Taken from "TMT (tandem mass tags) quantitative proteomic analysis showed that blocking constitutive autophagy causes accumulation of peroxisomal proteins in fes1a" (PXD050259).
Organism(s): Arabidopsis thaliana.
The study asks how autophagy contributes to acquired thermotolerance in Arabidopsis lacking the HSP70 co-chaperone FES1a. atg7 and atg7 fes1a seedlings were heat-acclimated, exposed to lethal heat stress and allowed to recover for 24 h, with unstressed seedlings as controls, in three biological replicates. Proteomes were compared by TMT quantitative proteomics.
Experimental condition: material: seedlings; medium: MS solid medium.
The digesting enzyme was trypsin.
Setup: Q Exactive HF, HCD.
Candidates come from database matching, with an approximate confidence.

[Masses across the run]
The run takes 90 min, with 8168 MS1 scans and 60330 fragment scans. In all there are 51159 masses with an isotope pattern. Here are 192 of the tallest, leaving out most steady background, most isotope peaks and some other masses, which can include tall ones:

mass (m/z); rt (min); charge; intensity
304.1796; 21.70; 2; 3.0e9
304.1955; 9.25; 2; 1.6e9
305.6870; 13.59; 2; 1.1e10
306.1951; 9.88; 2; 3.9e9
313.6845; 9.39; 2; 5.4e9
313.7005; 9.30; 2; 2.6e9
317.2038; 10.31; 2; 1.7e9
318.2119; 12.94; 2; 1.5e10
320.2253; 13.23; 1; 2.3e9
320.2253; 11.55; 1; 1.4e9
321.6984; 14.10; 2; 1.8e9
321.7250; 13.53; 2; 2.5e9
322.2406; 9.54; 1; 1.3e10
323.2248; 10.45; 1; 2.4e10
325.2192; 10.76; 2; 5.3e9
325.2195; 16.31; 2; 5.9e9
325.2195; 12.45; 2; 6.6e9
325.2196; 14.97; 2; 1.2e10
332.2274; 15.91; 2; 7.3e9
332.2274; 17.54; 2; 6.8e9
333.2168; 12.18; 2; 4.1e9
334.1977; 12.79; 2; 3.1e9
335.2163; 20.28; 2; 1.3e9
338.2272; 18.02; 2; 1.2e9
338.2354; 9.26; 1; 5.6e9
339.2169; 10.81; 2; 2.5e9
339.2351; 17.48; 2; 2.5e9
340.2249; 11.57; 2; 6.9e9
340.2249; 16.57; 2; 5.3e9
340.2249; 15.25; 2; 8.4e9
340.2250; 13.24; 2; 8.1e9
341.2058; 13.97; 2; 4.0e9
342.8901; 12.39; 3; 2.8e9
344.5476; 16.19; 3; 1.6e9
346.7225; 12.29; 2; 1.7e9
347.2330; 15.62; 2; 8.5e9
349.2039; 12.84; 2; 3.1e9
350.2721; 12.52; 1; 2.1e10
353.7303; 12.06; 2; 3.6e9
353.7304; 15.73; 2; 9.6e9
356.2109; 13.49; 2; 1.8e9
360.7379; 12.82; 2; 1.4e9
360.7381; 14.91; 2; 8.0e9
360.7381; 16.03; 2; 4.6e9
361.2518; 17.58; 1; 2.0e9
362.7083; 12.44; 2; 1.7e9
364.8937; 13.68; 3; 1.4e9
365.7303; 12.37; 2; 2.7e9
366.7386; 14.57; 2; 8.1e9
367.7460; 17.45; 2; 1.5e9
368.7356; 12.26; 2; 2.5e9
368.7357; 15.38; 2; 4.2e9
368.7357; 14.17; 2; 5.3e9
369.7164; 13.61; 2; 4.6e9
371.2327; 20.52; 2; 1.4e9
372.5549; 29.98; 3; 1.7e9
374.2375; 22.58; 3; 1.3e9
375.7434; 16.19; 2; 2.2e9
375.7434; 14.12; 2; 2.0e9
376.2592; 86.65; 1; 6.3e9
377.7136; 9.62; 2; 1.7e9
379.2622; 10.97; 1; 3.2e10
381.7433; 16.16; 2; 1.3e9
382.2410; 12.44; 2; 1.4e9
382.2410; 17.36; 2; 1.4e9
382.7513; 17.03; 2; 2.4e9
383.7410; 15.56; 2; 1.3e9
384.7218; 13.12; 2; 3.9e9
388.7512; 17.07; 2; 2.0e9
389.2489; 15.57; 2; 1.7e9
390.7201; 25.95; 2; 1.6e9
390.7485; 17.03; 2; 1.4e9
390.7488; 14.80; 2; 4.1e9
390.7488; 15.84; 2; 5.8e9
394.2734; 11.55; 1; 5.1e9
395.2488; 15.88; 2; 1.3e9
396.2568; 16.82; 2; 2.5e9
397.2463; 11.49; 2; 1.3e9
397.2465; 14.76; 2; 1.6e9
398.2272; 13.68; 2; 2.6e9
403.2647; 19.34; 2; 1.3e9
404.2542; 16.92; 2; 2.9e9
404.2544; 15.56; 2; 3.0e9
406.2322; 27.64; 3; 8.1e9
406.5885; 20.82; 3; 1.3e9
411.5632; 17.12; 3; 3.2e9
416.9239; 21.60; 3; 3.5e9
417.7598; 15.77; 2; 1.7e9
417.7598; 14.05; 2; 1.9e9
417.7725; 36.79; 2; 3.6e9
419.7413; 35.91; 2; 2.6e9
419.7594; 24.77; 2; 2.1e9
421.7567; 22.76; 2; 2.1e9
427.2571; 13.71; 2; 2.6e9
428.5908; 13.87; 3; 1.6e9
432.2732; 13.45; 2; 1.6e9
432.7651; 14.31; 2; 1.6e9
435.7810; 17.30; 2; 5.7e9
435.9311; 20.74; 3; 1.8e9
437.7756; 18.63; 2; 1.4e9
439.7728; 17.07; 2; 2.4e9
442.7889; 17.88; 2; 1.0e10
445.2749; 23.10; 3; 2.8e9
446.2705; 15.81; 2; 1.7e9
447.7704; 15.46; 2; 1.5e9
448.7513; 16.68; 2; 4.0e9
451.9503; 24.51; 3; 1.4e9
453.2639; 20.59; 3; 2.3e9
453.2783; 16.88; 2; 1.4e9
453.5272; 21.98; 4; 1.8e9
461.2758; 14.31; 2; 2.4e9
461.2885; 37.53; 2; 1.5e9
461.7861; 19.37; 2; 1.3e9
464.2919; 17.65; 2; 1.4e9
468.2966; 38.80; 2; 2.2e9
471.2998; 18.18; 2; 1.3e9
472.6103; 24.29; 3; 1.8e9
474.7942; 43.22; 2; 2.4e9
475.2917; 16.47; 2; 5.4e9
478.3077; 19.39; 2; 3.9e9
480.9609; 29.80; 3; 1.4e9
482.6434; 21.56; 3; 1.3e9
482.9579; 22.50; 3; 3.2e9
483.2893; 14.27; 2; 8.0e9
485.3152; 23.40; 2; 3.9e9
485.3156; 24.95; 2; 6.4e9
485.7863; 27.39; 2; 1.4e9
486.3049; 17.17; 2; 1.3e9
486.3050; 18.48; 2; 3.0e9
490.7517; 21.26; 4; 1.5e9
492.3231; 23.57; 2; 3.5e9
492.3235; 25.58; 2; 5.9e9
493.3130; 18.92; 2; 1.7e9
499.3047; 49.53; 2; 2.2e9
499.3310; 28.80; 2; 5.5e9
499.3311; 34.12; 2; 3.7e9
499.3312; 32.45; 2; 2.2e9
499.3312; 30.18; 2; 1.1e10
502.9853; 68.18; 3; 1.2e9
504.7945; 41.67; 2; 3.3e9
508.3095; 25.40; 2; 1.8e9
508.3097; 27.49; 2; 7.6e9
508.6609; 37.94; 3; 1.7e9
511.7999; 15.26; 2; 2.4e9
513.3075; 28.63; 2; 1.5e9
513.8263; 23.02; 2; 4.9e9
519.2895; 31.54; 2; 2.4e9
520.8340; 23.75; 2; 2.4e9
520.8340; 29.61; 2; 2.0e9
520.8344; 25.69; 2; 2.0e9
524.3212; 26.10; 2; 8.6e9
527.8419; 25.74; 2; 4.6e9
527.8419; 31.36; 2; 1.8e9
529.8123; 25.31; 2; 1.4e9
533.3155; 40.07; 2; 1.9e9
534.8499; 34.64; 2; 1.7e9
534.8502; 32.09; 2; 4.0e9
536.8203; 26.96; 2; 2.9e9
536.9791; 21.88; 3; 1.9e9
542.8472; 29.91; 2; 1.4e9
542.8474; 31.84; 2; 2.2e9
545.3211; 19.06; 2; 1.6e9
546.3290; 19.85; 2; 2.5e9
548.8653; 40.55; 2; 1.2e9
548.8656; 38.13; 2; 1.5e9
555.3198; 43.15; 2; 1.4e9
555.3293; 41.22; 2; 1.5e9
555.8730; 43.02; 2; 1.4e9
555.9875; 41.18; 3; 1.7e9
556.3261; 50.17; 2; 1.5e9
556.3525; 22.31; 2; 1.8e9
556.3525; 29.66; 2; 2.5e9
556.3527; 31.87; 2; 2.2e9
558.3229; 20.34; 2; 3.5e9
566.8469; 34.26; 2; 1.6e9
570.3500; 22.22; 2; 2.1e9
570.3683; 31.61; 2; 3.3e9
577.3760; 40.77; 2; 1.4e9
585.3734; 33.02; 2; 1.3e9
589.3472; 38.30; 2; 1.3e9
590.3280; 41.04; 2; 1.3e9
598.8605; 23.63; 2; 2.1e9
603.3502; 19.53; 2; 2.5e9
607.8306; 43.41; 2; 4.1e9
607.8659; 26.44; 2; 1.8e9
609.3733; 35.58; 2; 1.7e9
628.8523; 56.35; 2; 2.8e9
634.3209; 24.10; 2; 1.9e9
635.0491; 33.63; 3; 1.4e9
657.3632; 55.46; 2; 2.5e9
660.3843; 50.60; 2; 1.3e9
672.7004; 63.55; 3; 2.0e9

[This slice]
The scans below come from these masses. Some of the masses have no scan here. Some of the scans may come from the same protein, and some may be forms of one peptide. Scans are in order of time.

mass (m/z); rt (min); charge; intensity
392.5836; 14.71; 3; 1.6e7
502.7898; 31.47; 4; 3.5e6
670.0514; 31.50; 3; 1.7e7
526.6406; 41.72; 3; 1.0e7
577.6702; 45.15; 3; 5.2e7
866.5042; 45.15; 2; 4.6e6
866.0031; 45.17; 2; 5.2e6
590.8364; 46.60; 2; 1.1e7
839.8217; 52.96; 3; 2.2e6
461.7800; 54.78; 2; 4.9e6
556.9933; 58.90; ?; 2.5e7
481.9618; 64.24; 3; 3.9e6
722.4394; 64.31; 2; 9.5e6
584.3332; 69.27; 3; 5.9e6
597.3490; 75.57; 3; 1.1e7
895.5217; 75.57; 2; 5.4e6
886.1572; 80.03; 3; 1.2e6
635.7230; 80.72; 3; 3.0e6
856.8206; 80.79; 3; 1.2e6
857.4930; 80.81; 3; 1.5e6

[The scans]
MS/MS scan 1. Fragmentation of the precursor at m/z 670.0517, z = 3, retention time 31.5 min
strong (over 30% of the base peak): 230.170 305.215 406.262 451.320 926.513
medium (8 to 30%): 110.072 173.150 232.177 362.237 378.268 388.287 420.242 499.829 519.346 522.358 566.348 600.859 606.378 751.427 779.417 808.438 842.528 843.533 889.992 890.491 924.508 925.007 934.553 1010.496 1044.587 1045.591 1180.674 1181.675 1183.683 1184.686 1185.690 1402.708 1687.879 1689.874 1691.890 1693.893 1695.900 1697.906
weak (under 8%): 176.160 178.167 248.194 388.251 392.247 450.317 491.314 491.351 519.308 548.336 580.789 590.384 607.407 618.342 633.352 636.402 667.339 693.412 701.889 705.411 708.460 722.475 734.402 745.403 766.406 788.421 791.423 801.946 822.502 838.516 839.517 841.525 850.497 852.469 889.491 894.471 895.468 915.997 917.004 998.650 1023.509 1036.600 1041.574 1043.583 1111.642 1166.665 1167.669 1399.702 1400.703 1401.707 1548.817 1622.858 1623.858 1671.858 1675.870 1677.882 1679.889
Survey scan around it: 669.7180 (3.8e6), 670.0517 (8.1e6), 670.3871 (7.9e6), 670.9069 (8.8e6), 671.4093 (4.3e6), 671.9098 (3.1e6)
Peak identities: {"451.320": "y_1 +K(+304.21)", "566.348": "y_2 +D", "998.650": "y_3 +K(+304.21)", "499.829": "y_3^2+", "600.859": "y_5^2+ +SD", "701.889": "y_7^2+ +SD", "745.403": "y_8^2+ +S", "801.946": "y_9^2+ +L", "406.262": "b_1 +(+304.21)-T", "519.346": "b_2 +L", "606.378": "b_3 +S", "693.412": "b_4 +S", "808.438": "b_5 +D", "895.468": "b_6 +S", "1010.496": "b_7 +D", "779.417": "b_9^2+ +K(+304.21)D", "548.336": "y_2-18", "491.314": "y_3-17^2+", "1183.683": "y_5-17", "378.268": "a_1", "491.351": "a_2", "305.215": "cleaved tag", "1184.686": "y_5-17 13C", "1185.690": "y_5-17 13C2"}
ID: (+304.21)-TLSSDSDK(+304.21)DK(+304.21)
P(correct): 99%
From: Citrate synthase 2, peroxisomal (CSY2, Q9LXS6)
Further peaks fit a co-eluting peptide: (+304.21)-TPDTVAK(+304.21)/2 at m/z 670.41, with y_2 522.358, b_3 618.342, y_4 722.475, b_6 889.491, y_6 934.553

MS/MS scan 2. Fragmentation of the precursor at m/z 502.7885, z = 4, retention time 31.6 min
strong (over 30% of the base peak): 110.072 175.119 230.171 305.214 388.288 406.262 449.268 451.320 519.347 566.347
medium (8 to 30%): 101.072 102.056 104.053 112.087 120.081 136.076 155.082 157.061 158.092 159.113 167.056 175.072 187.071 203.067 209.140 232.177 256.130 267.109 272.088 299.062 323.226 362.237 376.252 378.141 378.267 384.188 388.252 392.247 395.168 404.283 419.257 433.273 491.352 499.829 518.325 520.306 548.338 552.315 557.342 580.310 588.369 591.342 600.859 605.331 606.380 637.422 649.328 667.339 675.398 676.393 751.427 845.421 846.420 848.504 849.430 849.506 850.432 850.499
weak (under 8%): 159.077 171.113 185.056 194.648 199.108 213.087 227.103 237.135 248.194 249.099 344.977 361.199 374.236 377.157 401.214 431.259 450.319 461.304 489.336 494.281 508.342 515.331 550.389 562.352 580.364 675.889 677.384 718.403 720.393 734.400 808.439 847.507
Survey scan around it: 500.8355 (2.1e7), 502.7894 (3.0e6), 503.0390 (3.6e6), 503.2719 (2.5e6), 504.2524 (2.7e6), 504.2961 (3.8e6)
Same neutral mass as scan 1, at another charge and at about the same time. The peaks in common include that scan's b_1, b_2, b_3, b_5, y_1, y_2, y_3^2+ and y_5^2+.
Peak identities: {"451.320": "y_1 +K(+304.21)", "566.347": "y_2 +D", "499.829": "y_3^2+ +K(+304.21)", "557.342": "y_4^2+ +D", "600.859": "y_5^2+ +S", "406.262": "b_1 +(+304.21)-T", "519.347": "b_2 +L", "606.380": "b_3 +S", "808.439": "b_5 +SD", "548.338": "y_2-18", "588.369": "b_3-18", "675.398": "b_4-18", "378.267": "a_1", "491.352": "a_2", "305.214": "cleaved tag"}
ID: (+304.21)-TLSSDSDK(+304.21)DK(+304.21)
P(correct): 99%
From: Citrate synthase 2, peroxisomal (CSY2, Q9LXS6)

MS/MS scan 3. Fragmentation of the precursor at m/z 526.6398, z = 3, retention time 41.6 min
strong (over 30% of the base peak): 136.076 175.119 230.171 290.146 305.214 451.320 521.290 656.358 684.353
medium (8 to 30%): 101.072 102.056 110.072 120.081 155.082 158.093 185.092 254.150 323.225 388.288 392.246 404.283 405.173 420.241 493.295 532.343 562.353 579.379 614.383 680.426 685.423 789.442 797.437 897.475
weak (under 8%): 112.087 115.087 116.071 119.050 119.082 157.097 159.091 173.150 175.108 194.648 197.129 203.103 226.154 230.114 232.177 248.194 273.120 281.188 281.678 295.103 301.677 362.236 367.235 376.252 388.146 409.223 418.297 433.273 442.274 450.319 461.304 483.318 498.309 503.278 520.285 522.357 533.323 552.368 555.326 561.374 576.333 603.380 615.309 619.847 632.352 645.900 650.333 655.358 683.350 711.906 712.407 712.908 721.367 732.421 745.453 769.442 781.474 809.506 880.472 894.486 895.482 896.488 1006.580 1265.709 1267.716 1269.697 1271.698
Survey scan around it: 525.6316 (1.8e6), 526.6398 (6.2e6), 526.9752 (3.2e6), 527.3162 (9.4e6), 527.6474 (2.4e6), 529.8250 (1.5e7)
Peak identities: {"451.320": "y_1 +K(+304.21)", "579.379": "y_2 +Q", "680.426": "y_3 +T", "781.474": "y_4 +T", "392.246": "b_1 +(+304.21)-S", "521.290": "b_2 +E", "684.353": "b_3 +Y", "797.437": "b_4 +I", "562.353": "y_2-17", "281.678": "y_2-17^2+", "503.278": "b_2-18", "880.472": "b_5-18", "493.295": "a_2", "656.358": "a_3", "769.442": "a_4", "101.072": "imm(Q)", "102.056": "imm(E)", "136.076": "imm(Y)", "305.214": "cleaved tag"}
ID: (+304.21)-SEYITTQK(+304.21)
P(correct): 99%
From: Serrate RNA effector molecule (SE, Q9ZVD0)

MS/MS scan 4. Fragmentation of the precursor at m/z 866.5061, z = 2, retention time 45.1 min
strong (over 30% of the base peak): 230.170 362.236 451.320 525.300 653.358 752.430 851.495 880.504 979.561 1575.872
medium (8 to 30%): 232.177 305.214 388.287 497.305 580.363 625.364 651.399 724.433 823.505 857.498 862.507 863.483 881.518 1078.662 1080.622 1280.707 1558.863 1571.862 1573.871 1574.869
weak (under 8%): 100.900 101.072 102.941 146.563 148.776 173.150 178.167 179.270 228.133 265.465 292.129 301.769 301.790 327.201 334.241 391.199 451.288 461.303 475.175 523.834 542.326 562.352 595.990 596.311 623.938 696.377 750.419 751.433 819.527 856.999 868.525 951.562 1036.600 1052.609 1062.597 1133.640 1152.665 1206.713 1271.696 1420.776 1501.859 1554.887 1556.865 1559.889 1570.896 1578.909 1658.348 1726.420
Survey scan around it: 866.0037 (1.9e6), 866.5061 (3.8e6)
Peak identities: {"451.320": "y_1 +K(+304.21)", "580.363": "y_2 +E", "651.399": "y_3 +A", "880.504": "y_5 +QT", "1206.713": "y_8 +QVV", "362.236": "b_1 +(+304.21)-G", "525.300": "b_2 +Y", "653.358": "b_3 +Q", "752.430": "b_4 +V", "851.495": "b_5 +V", "979.561": "b_6 +Q", "562.352": "y_2-18", "863.483": "y_5-17", "1062.597": "b_7-18", "1133.640": "b_8-18", "334.241": "a_1", "497.305": "a_2", "625.364": "a_3", "724.433": "a_4", "823.505": "a_5", "951.562": "a_6", "856.999": "precursor-18^2+", "228.133": "int QV", "292.129": "int YQ", "327.201": "int QVV", "391.199": "int YQV", "101.072": "imm(Q)", "305.214": "cleaved tag", "857.498": "precursor-18^2+ 13C"}
ID: (+304.21)-GYQVVQTAEK(+304.21) selected as M+1
P(correct): 99%
From: MA3 DOMAIN-CONTAINING TRANSLATION REGULATORY FACTOR 3 (MRF3, Q8W4Q4)

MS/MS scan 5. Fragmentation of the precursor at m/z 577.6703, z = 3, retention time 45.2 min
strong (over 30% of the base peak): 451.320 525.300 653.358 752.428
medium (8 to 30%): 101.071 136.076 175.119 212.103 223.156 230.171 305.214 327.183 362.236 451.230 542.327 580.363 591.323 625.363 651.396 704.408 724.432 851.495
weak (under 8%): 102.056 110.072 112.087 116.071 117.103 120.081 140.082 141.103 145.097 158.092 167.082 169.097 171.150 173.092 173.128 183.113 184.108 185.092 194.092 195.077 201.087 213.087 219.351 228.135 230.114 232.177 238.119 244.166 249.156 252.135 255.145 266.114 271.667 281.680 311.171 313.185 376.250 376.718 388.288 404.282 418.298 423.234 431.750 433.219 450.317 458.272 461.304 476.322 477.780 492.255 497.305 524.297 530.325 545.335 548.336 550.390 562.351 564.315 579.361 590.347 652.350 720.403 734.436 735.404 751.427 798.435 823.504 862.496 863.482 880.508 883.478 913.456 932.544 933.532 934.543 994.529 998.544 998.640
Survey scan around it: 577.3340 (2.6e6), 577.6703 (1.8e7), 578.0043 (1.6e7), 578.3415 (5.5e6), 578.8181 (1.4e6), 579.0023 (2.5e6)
Peak identities: {"451.320": "y_1 +K(+304.21)", "580.363": "y_2 +E", "651.396": "y_3 +A", "880.508": "y_5 +QT", "362.236": "b_1 +(+304.21)-G", "525.300": "b_2 +Y", "653.358": "b_3 +Q", "752.428": "b_4 +V", "851.495": "b_5 +V", "562.351": "y_2-18", "281.680": "y_2-18^2+", "734.436": "y_4-18", "862.496": "y_5-18", "863.482": "y_5-17", "431.750": "y_5-18^2+", "735.404": "b_4-17", "497.305": "a_2", "625.363": "a_3", "724.432": "a_4", "823.504": "a_5", "145.097": "int TA-28", "173.092": "int TA", "201.087": "int AE", "212.103": "int QT-18", "228.135": "int QV", "230.114": "int QT", "101.071": "imm(Q)", "102.056": "imm(E)", "136.076": "imm(Y)", "305.214": "cleaved tag"}
ID: (+304.21)-GYQVVQTAEK(+304.21)
P(correct): 99%
From: MA3 DOMAIN-CONTAINING TRANSLATION REGULATORY FACTOR 3 (MRF3, Q8W4Q4)

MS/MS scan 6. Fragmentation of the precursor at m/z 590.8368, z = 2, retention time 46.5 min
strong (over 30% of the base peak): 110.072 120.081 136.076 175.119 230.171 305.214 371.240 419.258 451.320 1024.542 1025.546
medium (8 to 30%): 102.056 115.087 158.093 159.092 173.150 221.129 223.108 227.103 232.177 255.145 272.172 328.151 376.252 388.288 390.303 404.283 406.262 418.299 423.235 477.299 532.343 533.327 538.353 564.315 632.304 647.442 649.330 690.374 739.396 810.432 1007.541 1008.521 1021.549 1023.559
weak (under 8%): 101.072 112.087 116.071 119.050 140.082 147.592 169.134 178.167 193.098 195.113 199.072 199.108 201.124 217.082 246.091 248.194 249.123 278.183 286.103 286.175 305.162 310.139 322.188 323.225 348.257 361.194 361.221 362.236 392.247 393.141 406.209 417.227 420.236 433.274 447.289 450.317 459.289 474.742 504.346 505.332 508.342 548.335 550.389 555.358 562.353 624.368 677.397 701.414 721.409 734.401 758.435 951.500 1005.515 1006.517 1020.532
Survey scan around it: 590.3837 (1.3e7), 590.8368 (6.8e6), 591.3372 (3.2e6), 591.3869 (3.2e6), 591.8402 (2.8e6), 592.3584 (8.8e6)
Peak identities: {"175.119": "y_1 +R", "272.172": "y_2 +P", "371.240": "y_3 +V", "649.330": "y_5 +YD", "418.299": "b_1 +(+304.21)-I", "532.343": "b_3 +GG", "810.432": "b_5 +YD", "158.093": "y_1-17", "255.145": "y_2-17", "632.304": "y_5-17", "677.397": "b_4-18", "390.303": "a_1", "504.346": "a_3", "393.141": "int GGYD", "112.087": "imm(R-17)", "136.076": "imm(Y)", "305.214": "cleaved tag"}
ID: (+304.21)-IGGYDVPR
P(correct): 70%
Not ruled out: (+304.21)-NIPETFR (5%); none of these (25%)
More than one peptide fits the precursor and some of the fragments.
From: Cytochrome P450 81F1 (CYP81F1, O65790) (or a close relative), if the peptide is right

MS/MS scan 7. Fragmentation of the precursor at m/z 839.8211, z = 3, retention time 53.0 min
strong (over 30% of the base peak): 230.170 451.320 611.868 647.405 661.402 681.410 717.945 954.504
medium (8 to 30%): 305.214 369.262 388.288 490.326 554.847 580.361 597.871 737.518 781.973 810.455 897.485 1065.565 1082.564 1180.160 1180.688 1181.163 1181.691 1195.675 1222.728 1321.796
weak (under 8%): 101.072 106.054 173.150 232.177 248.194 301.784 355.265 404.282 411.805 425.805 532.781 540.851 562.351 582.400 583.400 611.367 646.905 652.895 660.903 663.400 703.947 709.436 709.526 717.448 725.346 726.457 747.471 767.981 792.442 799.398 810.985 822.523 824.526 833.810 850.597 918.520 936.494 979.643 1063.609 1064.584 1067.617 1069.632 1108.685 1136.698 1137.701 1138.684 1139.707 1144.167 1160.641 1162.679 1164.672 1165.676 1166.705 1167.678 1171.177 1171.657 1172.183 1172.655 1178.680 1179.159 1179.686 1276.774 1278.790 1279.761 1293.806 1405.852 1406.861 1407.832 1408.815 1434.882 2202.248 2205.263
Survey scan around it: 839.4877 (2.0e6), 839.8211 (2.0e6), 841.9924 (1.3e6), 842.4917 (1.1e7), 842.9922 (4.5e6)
Peak identities: {"451.320": "y_1 +K(+304.21)", "580.361": "y_2 +E", "681.410": "y_3 +T", "810.455": "y_4 +E", "897.485": "y_5 +S", "954.504": "y_6 +G", "1082.564": "y_7 +Q", "737.518": "b_1 +(+304.21)-K(+304.21)", "369.262": "b_1^2+", "850.597": "b_2 +I", "425.805": "b_2^2+", "979.643": "b_3 +E", "490.326": "b_3^2+", "1108.685": "b_4 +E", "554.847": "b_4^2+", "1222.728": "b_5 +N", "611.868": "b_5^2+", "1321.796": "b_6 +V", "661.402": "b_6^2+", "1434.882": "b_7 +L", "717.945": "b_7^2+", "781.973": "b_8^2+ +Q", "918.520": "b_11^2+ +GSE", "562.351": "y_2-18", "663.400": "y_3-18", "792.442": "y_4-18", "936.494": "y_6-18", "532.781": "y_7-18^2+", "652.895": "b_6-17^2+", "709.436": "b_7-17^2+", "709.526": "a_1", "1293.806": "a_6", "833.810": "precursor-17^3+", "101.072": "imm(Q)", "305.214": "cleaved tag"}
ID: (+304.21)-K(+304.21)IEENVLQGSETEK(+304.21) selected as M+1
P(correct): 99%
From: Serrate RNA effector molecule (SE, Q9ZVD0)

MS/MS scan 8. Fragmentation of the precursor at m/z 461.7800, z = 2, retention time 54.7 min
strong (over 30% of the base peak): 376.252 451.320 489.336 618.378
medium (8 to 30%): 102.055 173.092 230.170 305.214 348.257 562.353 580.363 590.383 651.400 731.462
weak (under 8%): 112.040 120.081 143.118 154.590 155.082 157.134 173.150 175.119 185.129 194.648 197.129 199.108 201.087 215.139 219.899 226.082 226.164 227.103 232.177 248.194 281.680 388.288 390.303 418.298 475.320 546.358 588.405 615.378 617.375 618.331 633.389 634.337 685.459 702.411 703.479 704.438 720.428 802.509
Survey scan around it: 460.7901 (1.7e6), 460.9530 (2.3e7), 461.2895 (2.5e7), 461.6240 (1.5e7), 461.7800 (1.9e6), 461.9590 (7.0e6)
Peak identities: {"418.298": "b_1 +(+304.21)-L", "489.336": "b_2 +A", "546.358": "b_3 +G", "633.389": "b_4 +S", "720.428": "b_5 +S", "185.129": "y_2-18", "615.378": "b_4-18", "702.411": "b_5-18", "390.303": "a_1", "305.214": "cleaved tag"}
ID: (+304.21)-LAGSSAL
P(correct): 55%
Not ruled out: none of these (45%)
From: Citrate synthase 2, peroxisomal (CSY2, Q9LXS6), if the peptide is right

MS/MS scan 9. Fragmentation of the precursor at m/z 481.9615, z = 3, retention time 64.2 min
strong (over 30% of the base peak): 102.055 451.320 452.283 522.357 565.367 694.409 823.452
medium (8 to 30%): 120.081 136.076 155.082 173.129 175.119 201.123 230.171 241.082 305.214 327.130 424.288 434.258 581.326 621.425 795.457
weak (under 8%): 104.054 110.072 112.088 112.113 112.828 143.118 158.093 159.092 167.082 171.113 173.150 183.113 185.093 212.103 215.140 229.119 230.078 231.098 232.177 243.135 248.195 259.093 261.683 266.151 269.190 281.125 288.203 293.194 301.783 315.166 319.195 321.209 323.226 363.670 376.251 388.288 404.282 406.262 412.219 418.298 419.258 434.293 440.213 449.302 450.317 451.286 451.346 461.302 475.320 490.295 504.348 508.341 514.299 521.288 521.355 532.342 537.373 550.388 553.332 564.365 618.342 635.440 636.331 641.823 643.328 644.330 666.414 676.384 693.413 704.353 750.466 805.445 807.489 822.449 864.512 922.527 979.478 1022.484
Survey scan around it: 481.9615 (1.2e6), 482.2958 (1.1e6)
Peak identities: {"451.320": "y_1 +K(+304.21)", "522.357": "y_2 +A", "261.683": "y_2^2+", "621.425": "y_3 +V", "750.466": "y_4 +E", "452.283": "b_1 +(+304.21)-F", "565.367": "b_2 +I", "694.409": "b_3 +E", "823.452": "b_4 +E", "922.527": "b_5 +V", "434.293": "y_1-17", "504.348": "y_2-18", "805.445": "b_4-18", "424.288": "a_1", "537.373": "a_2", "666.414": "a_3", "795.457": "a_4", "143.118": "int VA-28", "171.113": "int VA", "201.123": "int EV-28", "215.140": "int IE-28", "229.119": "int EV", "231.098": "int EE-28", "241.082": "int EE-18", "243.135": "int IE", "259.093": "int EE", "102.055": "imm(E)", "120.081": "imm(F)", "305.214": "cleaved tag"}
ID: (+304.21)-FIEEVAK(+304.21)
P(correct): 85%
Not ruled out: none of these (15%)
From: UDP-glycosyltransferase 71B7 (UGT71B7, Q9LSY5)

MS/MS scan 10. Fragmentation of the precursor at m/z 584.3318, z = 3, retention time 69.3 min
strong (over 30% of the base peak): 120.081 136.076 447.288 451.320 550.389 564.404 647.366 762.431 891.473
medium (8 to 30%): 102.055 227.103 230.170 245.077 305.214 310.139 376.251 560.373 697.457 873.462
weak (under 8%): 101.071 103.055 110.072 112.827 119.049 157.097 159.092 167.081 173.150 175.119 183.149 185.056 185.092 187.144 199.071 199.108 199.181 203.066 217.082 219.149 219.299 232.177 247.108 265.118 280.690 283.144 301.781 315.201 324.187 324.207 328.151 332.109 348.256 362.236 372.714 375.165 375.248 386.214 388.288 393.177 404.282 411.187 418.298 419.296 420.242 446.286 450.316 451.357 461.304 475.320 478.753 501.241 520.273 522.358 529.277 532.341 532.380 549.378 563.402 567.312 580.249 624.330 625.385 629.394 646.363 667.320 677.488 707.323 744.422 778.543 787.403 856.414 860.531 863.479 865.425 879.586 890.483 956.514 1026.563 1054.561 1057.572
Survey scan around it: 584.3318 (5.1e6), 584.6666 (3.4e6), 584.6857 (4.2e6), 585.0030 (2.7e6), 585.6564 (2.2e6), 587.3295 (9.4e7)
Peak identities: {"451.320": "y_1 +K(+304.21)", "550.389": "y_2 +V", "697.457": "y_3 +F", "376.251": "b_1 +(+304.21)-A", "447.288": "b_2 +A", "560.373": "b_3 +L", "762.431": "b_5 +SD", "891.473": "b_6 +E", "629.394": "b_4-18", "744.422": "b_5-18", "873.462": "b_6-18", "348.256": "a_1", "419.296": "a_2", "532.380": "a_3", "863.479": "a_6", "185.056": "int SD-18", "203.066": "int SD", "217.082": "int DE-28", "245.077": "int DE", "332.109": "int SDE", "102.055": "imm(E)", "120.081": "imm(F)", "136.076": "imm(Y)", "305.214": "cleaved tag"}
ID: (+304.21)-AALSDEYFVK(+304.21)
P(correct): 99%
From: Citrate synthase 2, peroxisomal (CSY2, Q9LXS6) (or a close relative)
Further peaks fit a co-eluting peptide: (+304.21)-GLGDPETTLLK(+304.21)/3 at m/z 584.69, with b_2 475.320, b_3 532.341, y_2 564.404, b_4 647.366, y_3 677.488, y_5 879.586

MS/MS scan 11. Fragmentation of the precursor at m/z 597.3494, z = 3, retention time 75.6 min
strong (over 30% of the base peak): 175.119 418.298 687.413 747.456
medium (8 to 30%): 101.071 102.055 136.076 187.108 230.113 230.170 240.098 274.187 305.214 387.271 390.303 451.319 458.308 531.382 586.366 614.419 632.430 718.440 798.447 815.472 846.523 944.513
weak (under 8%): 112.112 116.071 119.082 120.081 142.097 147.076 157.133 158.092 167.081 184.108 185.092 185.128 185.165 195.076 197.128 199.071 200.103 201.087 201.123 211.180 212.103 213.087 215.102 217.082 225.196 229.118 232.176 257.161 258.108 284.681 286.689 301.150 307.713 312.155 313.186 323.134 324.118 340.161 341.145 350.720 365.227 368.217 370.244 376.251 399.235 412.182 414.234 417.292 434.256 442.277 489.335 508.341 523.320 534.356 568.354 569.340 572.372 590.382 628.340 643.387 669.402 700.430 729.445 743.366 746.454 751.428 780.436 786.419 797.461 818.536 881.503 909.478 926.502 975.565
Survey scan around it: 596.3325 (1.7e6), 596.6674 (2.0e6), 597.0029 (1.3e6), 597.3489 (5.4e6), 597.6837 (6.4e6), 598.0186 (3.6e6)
Peak identities: {"175.119": "y_1 +R", "274.187": "y_2 +V", "387.271": "y_3 +L", "458.308": "y_4 +A", "586.366": "y_5 +Q", "687.413": "y_6 +T", "815.472": "y_7 +Q", "944.513": "y_8 +E", "418.298": "b_1 +(+304.21)-I", "531.382": "b_2 +L", "632.430": "b_3 +T", "747.456": "b_4 +D", "846.523": "b_5 +V", "975.565": "b_6 +E", "158.092": "y_1-17", "257.161": "y_2-17", "370.244": "y_3-17", "569.340": "y_5-17", "669.402": "y_6-18", "797.461": "y_7-18", "798.447": "y_7-17", "399.235": "y_7-18^2+", "926.502": "y_8-18", "614.419": "b_3-18", "729.445": "b_4-18", "390.303": "a_1", "157.133": "int AL-28", "185.128": "int AL", "187.108": "int DV-28", "199.071": "int TD-18", "200.103": "int QA", "201.123": "int VE-28", "212.103": "int QT-18", "215.102": "int DV", "217.082": "int TD", "229.118": "int VE", "230.113": "int QT", "240.098": "int EQ-18", "258.108": "int EQ", "301.150": "int TQA", "313.186": "int QAL", "414.234": "int TQAL", "101.071": "imm(Q)", "102.055": "imm(E)", "305.214": "cleaved tag"}
ID: (+304.21)-ILTDVEQTQALVR
P(correct): 99%
From: Serrate RNA effector molecule (SE, Q9ZVD0)

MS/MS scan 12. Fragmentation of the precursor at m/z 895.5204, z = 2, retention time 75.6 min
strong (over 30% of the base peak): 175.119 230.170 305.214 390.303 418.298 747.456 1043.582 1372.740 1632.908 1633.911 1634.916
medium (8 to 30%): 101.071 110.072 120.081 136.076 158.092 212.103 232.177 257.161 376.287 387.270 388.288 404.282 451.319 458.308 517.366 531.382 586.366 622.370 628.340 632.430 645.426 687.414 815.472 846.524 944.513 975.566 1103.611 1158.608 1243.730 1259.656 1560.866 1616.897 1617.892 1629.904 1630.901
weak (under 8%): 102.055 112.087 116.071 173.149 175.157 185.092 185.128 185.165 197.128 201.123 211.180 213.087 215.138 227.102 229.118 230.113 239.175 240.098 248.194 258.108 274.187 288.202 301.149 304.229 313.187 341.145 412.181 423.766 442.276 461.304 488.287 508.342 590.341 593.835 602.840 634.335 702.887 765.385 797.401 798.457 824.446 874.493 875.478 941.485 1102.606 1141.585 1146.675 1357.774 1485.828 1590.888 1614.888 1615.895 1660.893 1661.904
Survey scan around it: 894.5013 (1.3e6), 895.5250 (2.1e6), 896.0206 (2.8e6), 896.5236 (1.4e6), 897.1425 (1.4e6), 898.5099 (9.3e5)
The same neutral mass as scan 11, at another charge and at about the same time. The peaks in common include that scan's y_1, y_2, y_3, y_4, y_5, y_6, y_7 and y_8.
Peak identities: {"175.119": "y_1 +R", "274.187": "y_2 +V", "387.270": "y_3 +L", "458.308": "y_4 +A", "586.366": "y_5 +Q", "687.414": "y_6 +T", "815.472": "y_7 +Q", "944.513": "y_8 +E", "1043.582": "y_9 +V", "1158.608": "y_10 +D", "1259.656": "y_11 +T", "1372.740": "y_12 +L", "418.298": "b_1 +(+304.21)-I", "531.382": "b_2 +L", "632.430": "b_3 +T", "747.456": "b_4 +D", "846.524": "b_5 +V", "975.566": "b_6 +E", "158.092": "y_1-17", "257.161": "y_2-17", "1141.585": "y_10-17", "390.303": "a_1", "185.128": "int AL", "197.128": "int LT-18", "201.123": "int VE-28", "212.103": "int QT-18", "215.138": "int LT", "229.118": "int VE", "230.113": "int QT", "240.098": "int EQ-18", "258.108": "int EQ", "301.149": "int TQA", "313.187": "int QAL", "101.071": "imm(Q)", "102.055": "imm(E)", "112.087": "imm(R-17)", "305.214": "cleaved tag"}
ID: (+304.21)-ILTDVEQTQALVR
P(correct): 99%
From: Serrate RNA effector molecule (SE, Q9ZVD0)

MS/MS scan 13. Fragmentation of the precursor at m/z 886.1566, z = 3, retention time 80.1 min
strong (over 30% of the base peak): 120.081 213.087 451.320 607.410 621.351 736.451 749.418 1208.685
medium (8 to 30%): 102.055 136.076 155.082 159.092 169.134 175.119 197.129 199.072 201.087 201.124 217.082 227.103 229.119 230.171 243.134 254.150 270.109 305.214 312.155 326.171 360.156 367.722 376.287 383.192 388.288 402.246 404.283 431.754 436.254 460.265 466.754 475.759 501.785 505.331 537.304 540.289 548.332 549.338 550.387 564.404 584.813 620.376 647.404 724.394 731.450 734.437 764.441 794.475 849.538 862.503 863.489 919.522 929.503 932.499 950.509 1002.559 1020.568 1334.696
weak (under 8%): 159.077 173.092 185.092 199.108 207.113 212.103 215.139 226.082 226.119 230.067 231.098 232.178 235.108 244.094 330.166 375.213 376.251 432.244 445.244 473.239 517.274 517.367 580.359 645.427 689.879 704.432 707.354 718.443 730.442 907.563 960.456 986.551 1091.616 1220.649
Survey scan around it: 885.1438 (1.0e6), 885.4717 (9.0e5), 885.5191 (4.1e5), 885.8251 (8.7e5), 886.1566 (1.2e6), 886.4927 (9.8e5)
Peak identities: {"451.320": "y_1 +K(+304.21)", "550.387": "y_2 +V", "607.410": "y_3 +G", "736.451": "y_4 +E", "849.538": "y_5 +I", "1208.685": "y_8 +PDF", "436.254": "b_1 +(+304.21)-M", "549.338": "b_2 +L", "620.376": "b_3 +A", "749.418": "b_4 +E", "862.503": "b_5 +I", "919.522": "b_6 +G", "1020.568": "b_7 +T", "1091.616": "b_8 +A", "1220.649": "b_9 +E", "1334.696": "b_10 +N", "718.443": "y_4-18", "1002.559": "b_7-18", "326.171": "int IPD", "360.156": "int PDF", "473.239": "int IPDF", "102.055": "imm(E)", "120.081": "imm(F)", "305.214": "cleaved tag"}
ID: (+304.21)-MLAEIGTAENIPDFIEGVK(+304.21) selected as M+1
P(correct): 99%
From: Citrate synthase 2, peroxisomal (CSY2, Q9LXS6)

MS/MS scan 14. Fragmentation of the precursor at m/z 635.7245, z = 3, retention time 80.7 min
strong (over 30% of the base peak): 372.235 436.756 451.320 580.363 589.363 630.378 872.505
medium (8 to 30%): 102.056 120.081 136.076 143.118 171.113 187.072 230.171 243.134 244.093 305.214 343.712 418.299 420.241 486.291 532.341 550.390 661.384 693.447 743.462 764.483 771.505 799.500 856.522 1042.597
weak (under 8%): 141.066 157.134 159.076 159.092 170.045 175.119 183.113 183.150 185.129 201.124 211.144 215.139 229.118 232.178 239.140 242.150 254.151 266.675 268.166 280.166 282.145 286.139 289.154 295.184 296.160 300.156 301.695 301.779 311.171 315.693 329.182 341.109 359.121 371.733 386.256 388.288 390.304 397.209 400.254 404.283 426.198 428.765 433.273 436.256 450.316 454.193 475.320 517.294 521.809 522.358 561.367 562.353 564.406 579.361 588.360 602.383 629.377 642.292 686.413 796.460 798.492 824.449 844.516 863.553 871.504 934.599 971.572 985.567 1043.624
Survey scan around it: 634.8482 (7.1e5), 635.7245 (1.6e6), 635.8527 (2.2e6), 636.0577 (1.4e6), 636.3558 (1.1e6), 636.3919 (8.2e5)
Peak identities: {"451.320": "y_1 +K(+304.21)", "580.363": "y_2 +E", "693.447": "y_3 +L", "764.483": "y_4 +A", "863.553": "y_5 +V", "420.241": "b_1 +(+304.21)-D", "517.294": "b_2 +P", "630.378": "b_3 +L", "743.462": "b_4 +I", "872.505": "b_5 +E", "971.572": "b_6 +V", "562.353": "y_2-18", "602.383": "a_3", "242.150": "int AVA", "282.145": "int EVA-18", "300.156": "int EVA", "102.056": "imm(E)", "305.214": "cleaved tag"}
ID: (+304.21)-DPLIEVAVALEK(+304.21)
P(correct): 99%
From: Citrate synthase 2, peroxisomal (CSY2, Q9LXS6) (or a close relative)

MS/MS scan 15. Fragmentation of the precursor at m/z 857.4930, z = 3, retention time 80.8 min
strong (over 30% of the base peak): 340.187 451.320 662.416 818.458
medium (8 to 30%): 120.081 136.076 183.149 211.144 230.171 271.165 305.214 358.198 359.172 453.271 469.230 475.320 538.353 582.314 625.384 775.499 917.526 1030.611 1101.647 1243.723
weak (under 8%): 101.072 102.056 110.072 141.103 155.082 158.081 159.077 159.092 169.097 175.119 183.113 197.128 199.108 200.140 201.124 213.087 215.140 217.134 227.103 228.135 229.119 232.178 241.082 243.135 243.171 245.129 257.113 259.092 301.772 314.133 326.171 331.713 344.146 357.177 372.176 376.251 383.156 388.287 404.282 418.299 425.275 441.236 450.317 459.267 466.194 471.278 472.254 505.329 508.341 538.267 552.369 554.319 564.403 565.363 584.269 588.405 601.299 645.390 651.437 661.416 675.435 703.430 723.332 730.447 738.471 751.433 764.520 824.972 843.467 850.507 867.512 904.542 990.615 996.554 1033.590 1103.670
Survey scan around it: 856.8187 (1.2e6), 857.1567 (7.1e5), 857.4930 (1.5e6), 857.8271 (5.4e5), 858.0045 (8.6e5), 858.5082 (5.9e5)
Peak identities: {"451.320": "y_1 +K(+304.21)", "538.353": "y_2 +S", "625.384": "y_3 +S", "738.471": "y_4 +I", "867.512": "y_5 +E", "996.554": "y_6 +E", "376.251": "b_1 +(+304.21)-A", "475.320": "b_2 +V", "588.405": "b_3 +I", "703.430": "b_4 +D", "818.458": "b_5 +D", "917.526": "b_6 +V", "1030.611": "b_7 +L", "1101.647": "b_8 +A", "675.435": "a_4", "344.146": "int IDD", "357.177": "int NLE", "359.172": "int PFN", "372.176": "int LEE", "472.254": "int PFNL", "601.299": "int PFNLE", "102.056": "imm(E)", "120.081": "imm(F)", "305.214": "cleaved tag"}
ID: (+304.21)-AVIDDVLAPFNLEEISSK(+304.21) selected as M+2
P(correct): 95%
From: MA3 DOMAIN-CONTAINING TRANSLATION REGULATORY FACTOR 3 (MRF3, Q8W4Q4)

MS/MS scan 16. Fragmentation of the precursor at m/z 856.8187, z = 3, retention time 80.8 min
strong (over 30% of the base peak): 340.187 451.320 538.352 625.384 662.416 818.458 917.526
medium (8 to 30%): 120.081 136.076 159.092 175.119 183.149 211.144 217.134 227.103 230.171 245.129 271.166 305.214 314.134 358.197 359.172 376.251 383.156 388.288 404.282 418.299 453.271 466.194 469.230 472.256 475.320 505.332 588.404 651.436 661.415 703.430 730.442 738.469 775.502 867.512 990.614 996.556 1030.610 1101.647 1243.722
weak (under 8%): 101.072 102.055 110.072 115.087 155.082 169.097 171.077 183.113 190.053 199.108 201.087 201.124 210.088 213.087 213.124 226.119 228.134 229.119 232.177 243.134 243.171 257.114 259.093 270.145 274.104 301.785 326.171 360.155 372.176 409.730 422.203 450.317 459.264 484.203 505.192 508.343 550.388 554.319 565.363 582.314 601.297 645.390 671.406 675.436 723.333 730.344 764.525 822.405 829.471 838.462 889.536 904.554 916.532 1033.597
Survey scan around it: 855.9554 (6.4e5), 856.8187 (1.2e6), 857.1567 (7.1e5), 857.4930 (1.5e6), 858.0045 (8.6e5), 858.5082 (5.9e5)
Peak identities: {"451.320": "y_1 +K(+304.21)", "538.352": "y_2 +S", "625.384": "y_3 +S", "738.469": "y_4 +I", "867.512": "y_5 +E", "996.556": "y_6 +E", "376.251": "b_1 +(+304.21)-A", "475.320": "b_2 +V", "588.404": "b_3 +I", "703.430": "b_4 +D", "818.458": "b_5 +D", "917.526": "b_6 +V", "1030.610": "b_7 +L", "1101.647": "b_8 +A", "675.436": "a_4", "889.536": "a_6", "359.172": "int PFN", "372.176": "int LEE", "472.256": "int PFNL", "601.297": "int PFNLE", "730.344": "int PFNLEE", "102.055": "imm(E)", "120.081": "imm(F)", "305.214": "cleaved tag"}
ID: (+304.21)-AVIDDVLAPFNLEEISSK(+304.21)
P(correct): 99%
From: MA3 DOMAIN-CONTAINING TRANSLATION REGULATORY FACTOR 3 (MRF3, Q8W4Q4)

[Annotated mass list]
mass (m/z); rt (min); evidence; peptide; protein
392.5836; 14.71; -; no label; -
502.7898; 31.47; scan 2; (+304.21)-TLSSDSDK(+304.21)DK(+304.21); CSY2
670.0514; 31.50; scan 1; (+304.21)-TLSSDSDK(+304.21)DK(+304.21); CSY2
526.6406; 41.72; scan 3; (+304.21)-SEYITTQK(+304.21); SE
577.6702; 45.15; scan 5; (+304.21)-GYQVVQTAEK(+304.21); MRF3
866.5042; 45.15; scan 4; (+304.21)-GYQVVQTAEK(+304.21) selected as M+1; MRF3
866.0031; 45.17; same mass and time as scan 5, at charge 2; (+304.21)-GYQVVQTAEK(+304.21); MRF3
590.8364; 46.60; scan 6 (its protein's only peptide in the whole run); (+304.21)-IGGYDVPR (uncertain); CYP81F1 (or a close relative), if the peptide is right (rests on one peptide)
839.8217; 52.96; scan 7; (+304.21)-K(+304.21)IEENVLQGSETEK(+304.21) selected as M+1; SE
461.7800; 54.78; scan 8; (+304.21)-LAGSSAL (uncertain); CSY2, if the peptide is right
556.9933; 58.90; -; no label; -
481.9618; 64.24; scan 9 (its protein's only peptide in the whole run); (+304.21)-FIEEVAK(+304.21); UGT71B7 (rests on one peptide)
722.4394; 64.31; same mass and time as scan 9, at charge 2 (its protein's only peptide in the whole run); (+304.21)-FIEEVAK(+304.21); UGT71B7 (rests on one peptide)
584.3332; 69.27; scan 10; (+304.21)-AALSDEYFVK(+304.21); CSY2 (or a close relative)
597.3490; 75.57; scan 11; (+304.21)-ILTDVEQTQALVR; SE
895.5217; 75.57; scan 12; (+304.21)-ILTDVEQTQALVR; SE
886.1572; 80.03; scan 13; (+304.21)-MLAEIGTAENIPDFIEGVK(+304.21) selected as M+1; CSY2
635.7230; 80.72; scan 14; (+304.21)-DPLIEVAVALEK(+304.21); CSY2 (or a close relative)
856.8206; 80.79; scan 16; (+304.21)-AVIDDVLAPFNLEEISSK(+304.21); MRF3
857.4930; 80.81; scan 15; (+304.21)-AVIDDVLAPFNLEEISSK(+304.21) selected as M+2; MRF3

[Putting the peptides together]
- Scans 1, 2, 10, 13 and 14: 4 peptides of Citrate synthase 2, peroxisomal (CSY2, Q9LXS6). These scans cover residues 334-352, 390-411 and 485-494 of its 514 residues. 2 of the peptides could also come from a close relative. Scan 8 may belong here too.
- Scans 3, 7, 11 and 12: 3 peptides of Serrate RNA effector molecule (SE, Q9ZVD0). These scans cover residues 223-230, 339-351 and 358-371 of its 720 residues.
- Scans 4, 5, 15 and 16: 2 peptides of MA3 DOMAIN-CONTAINING TRANSLATION REGULATORY FACTOR 3 (MRF3, Q8W4Q4). These scans cover residues 245-254 and 519-536 of its 702 residues.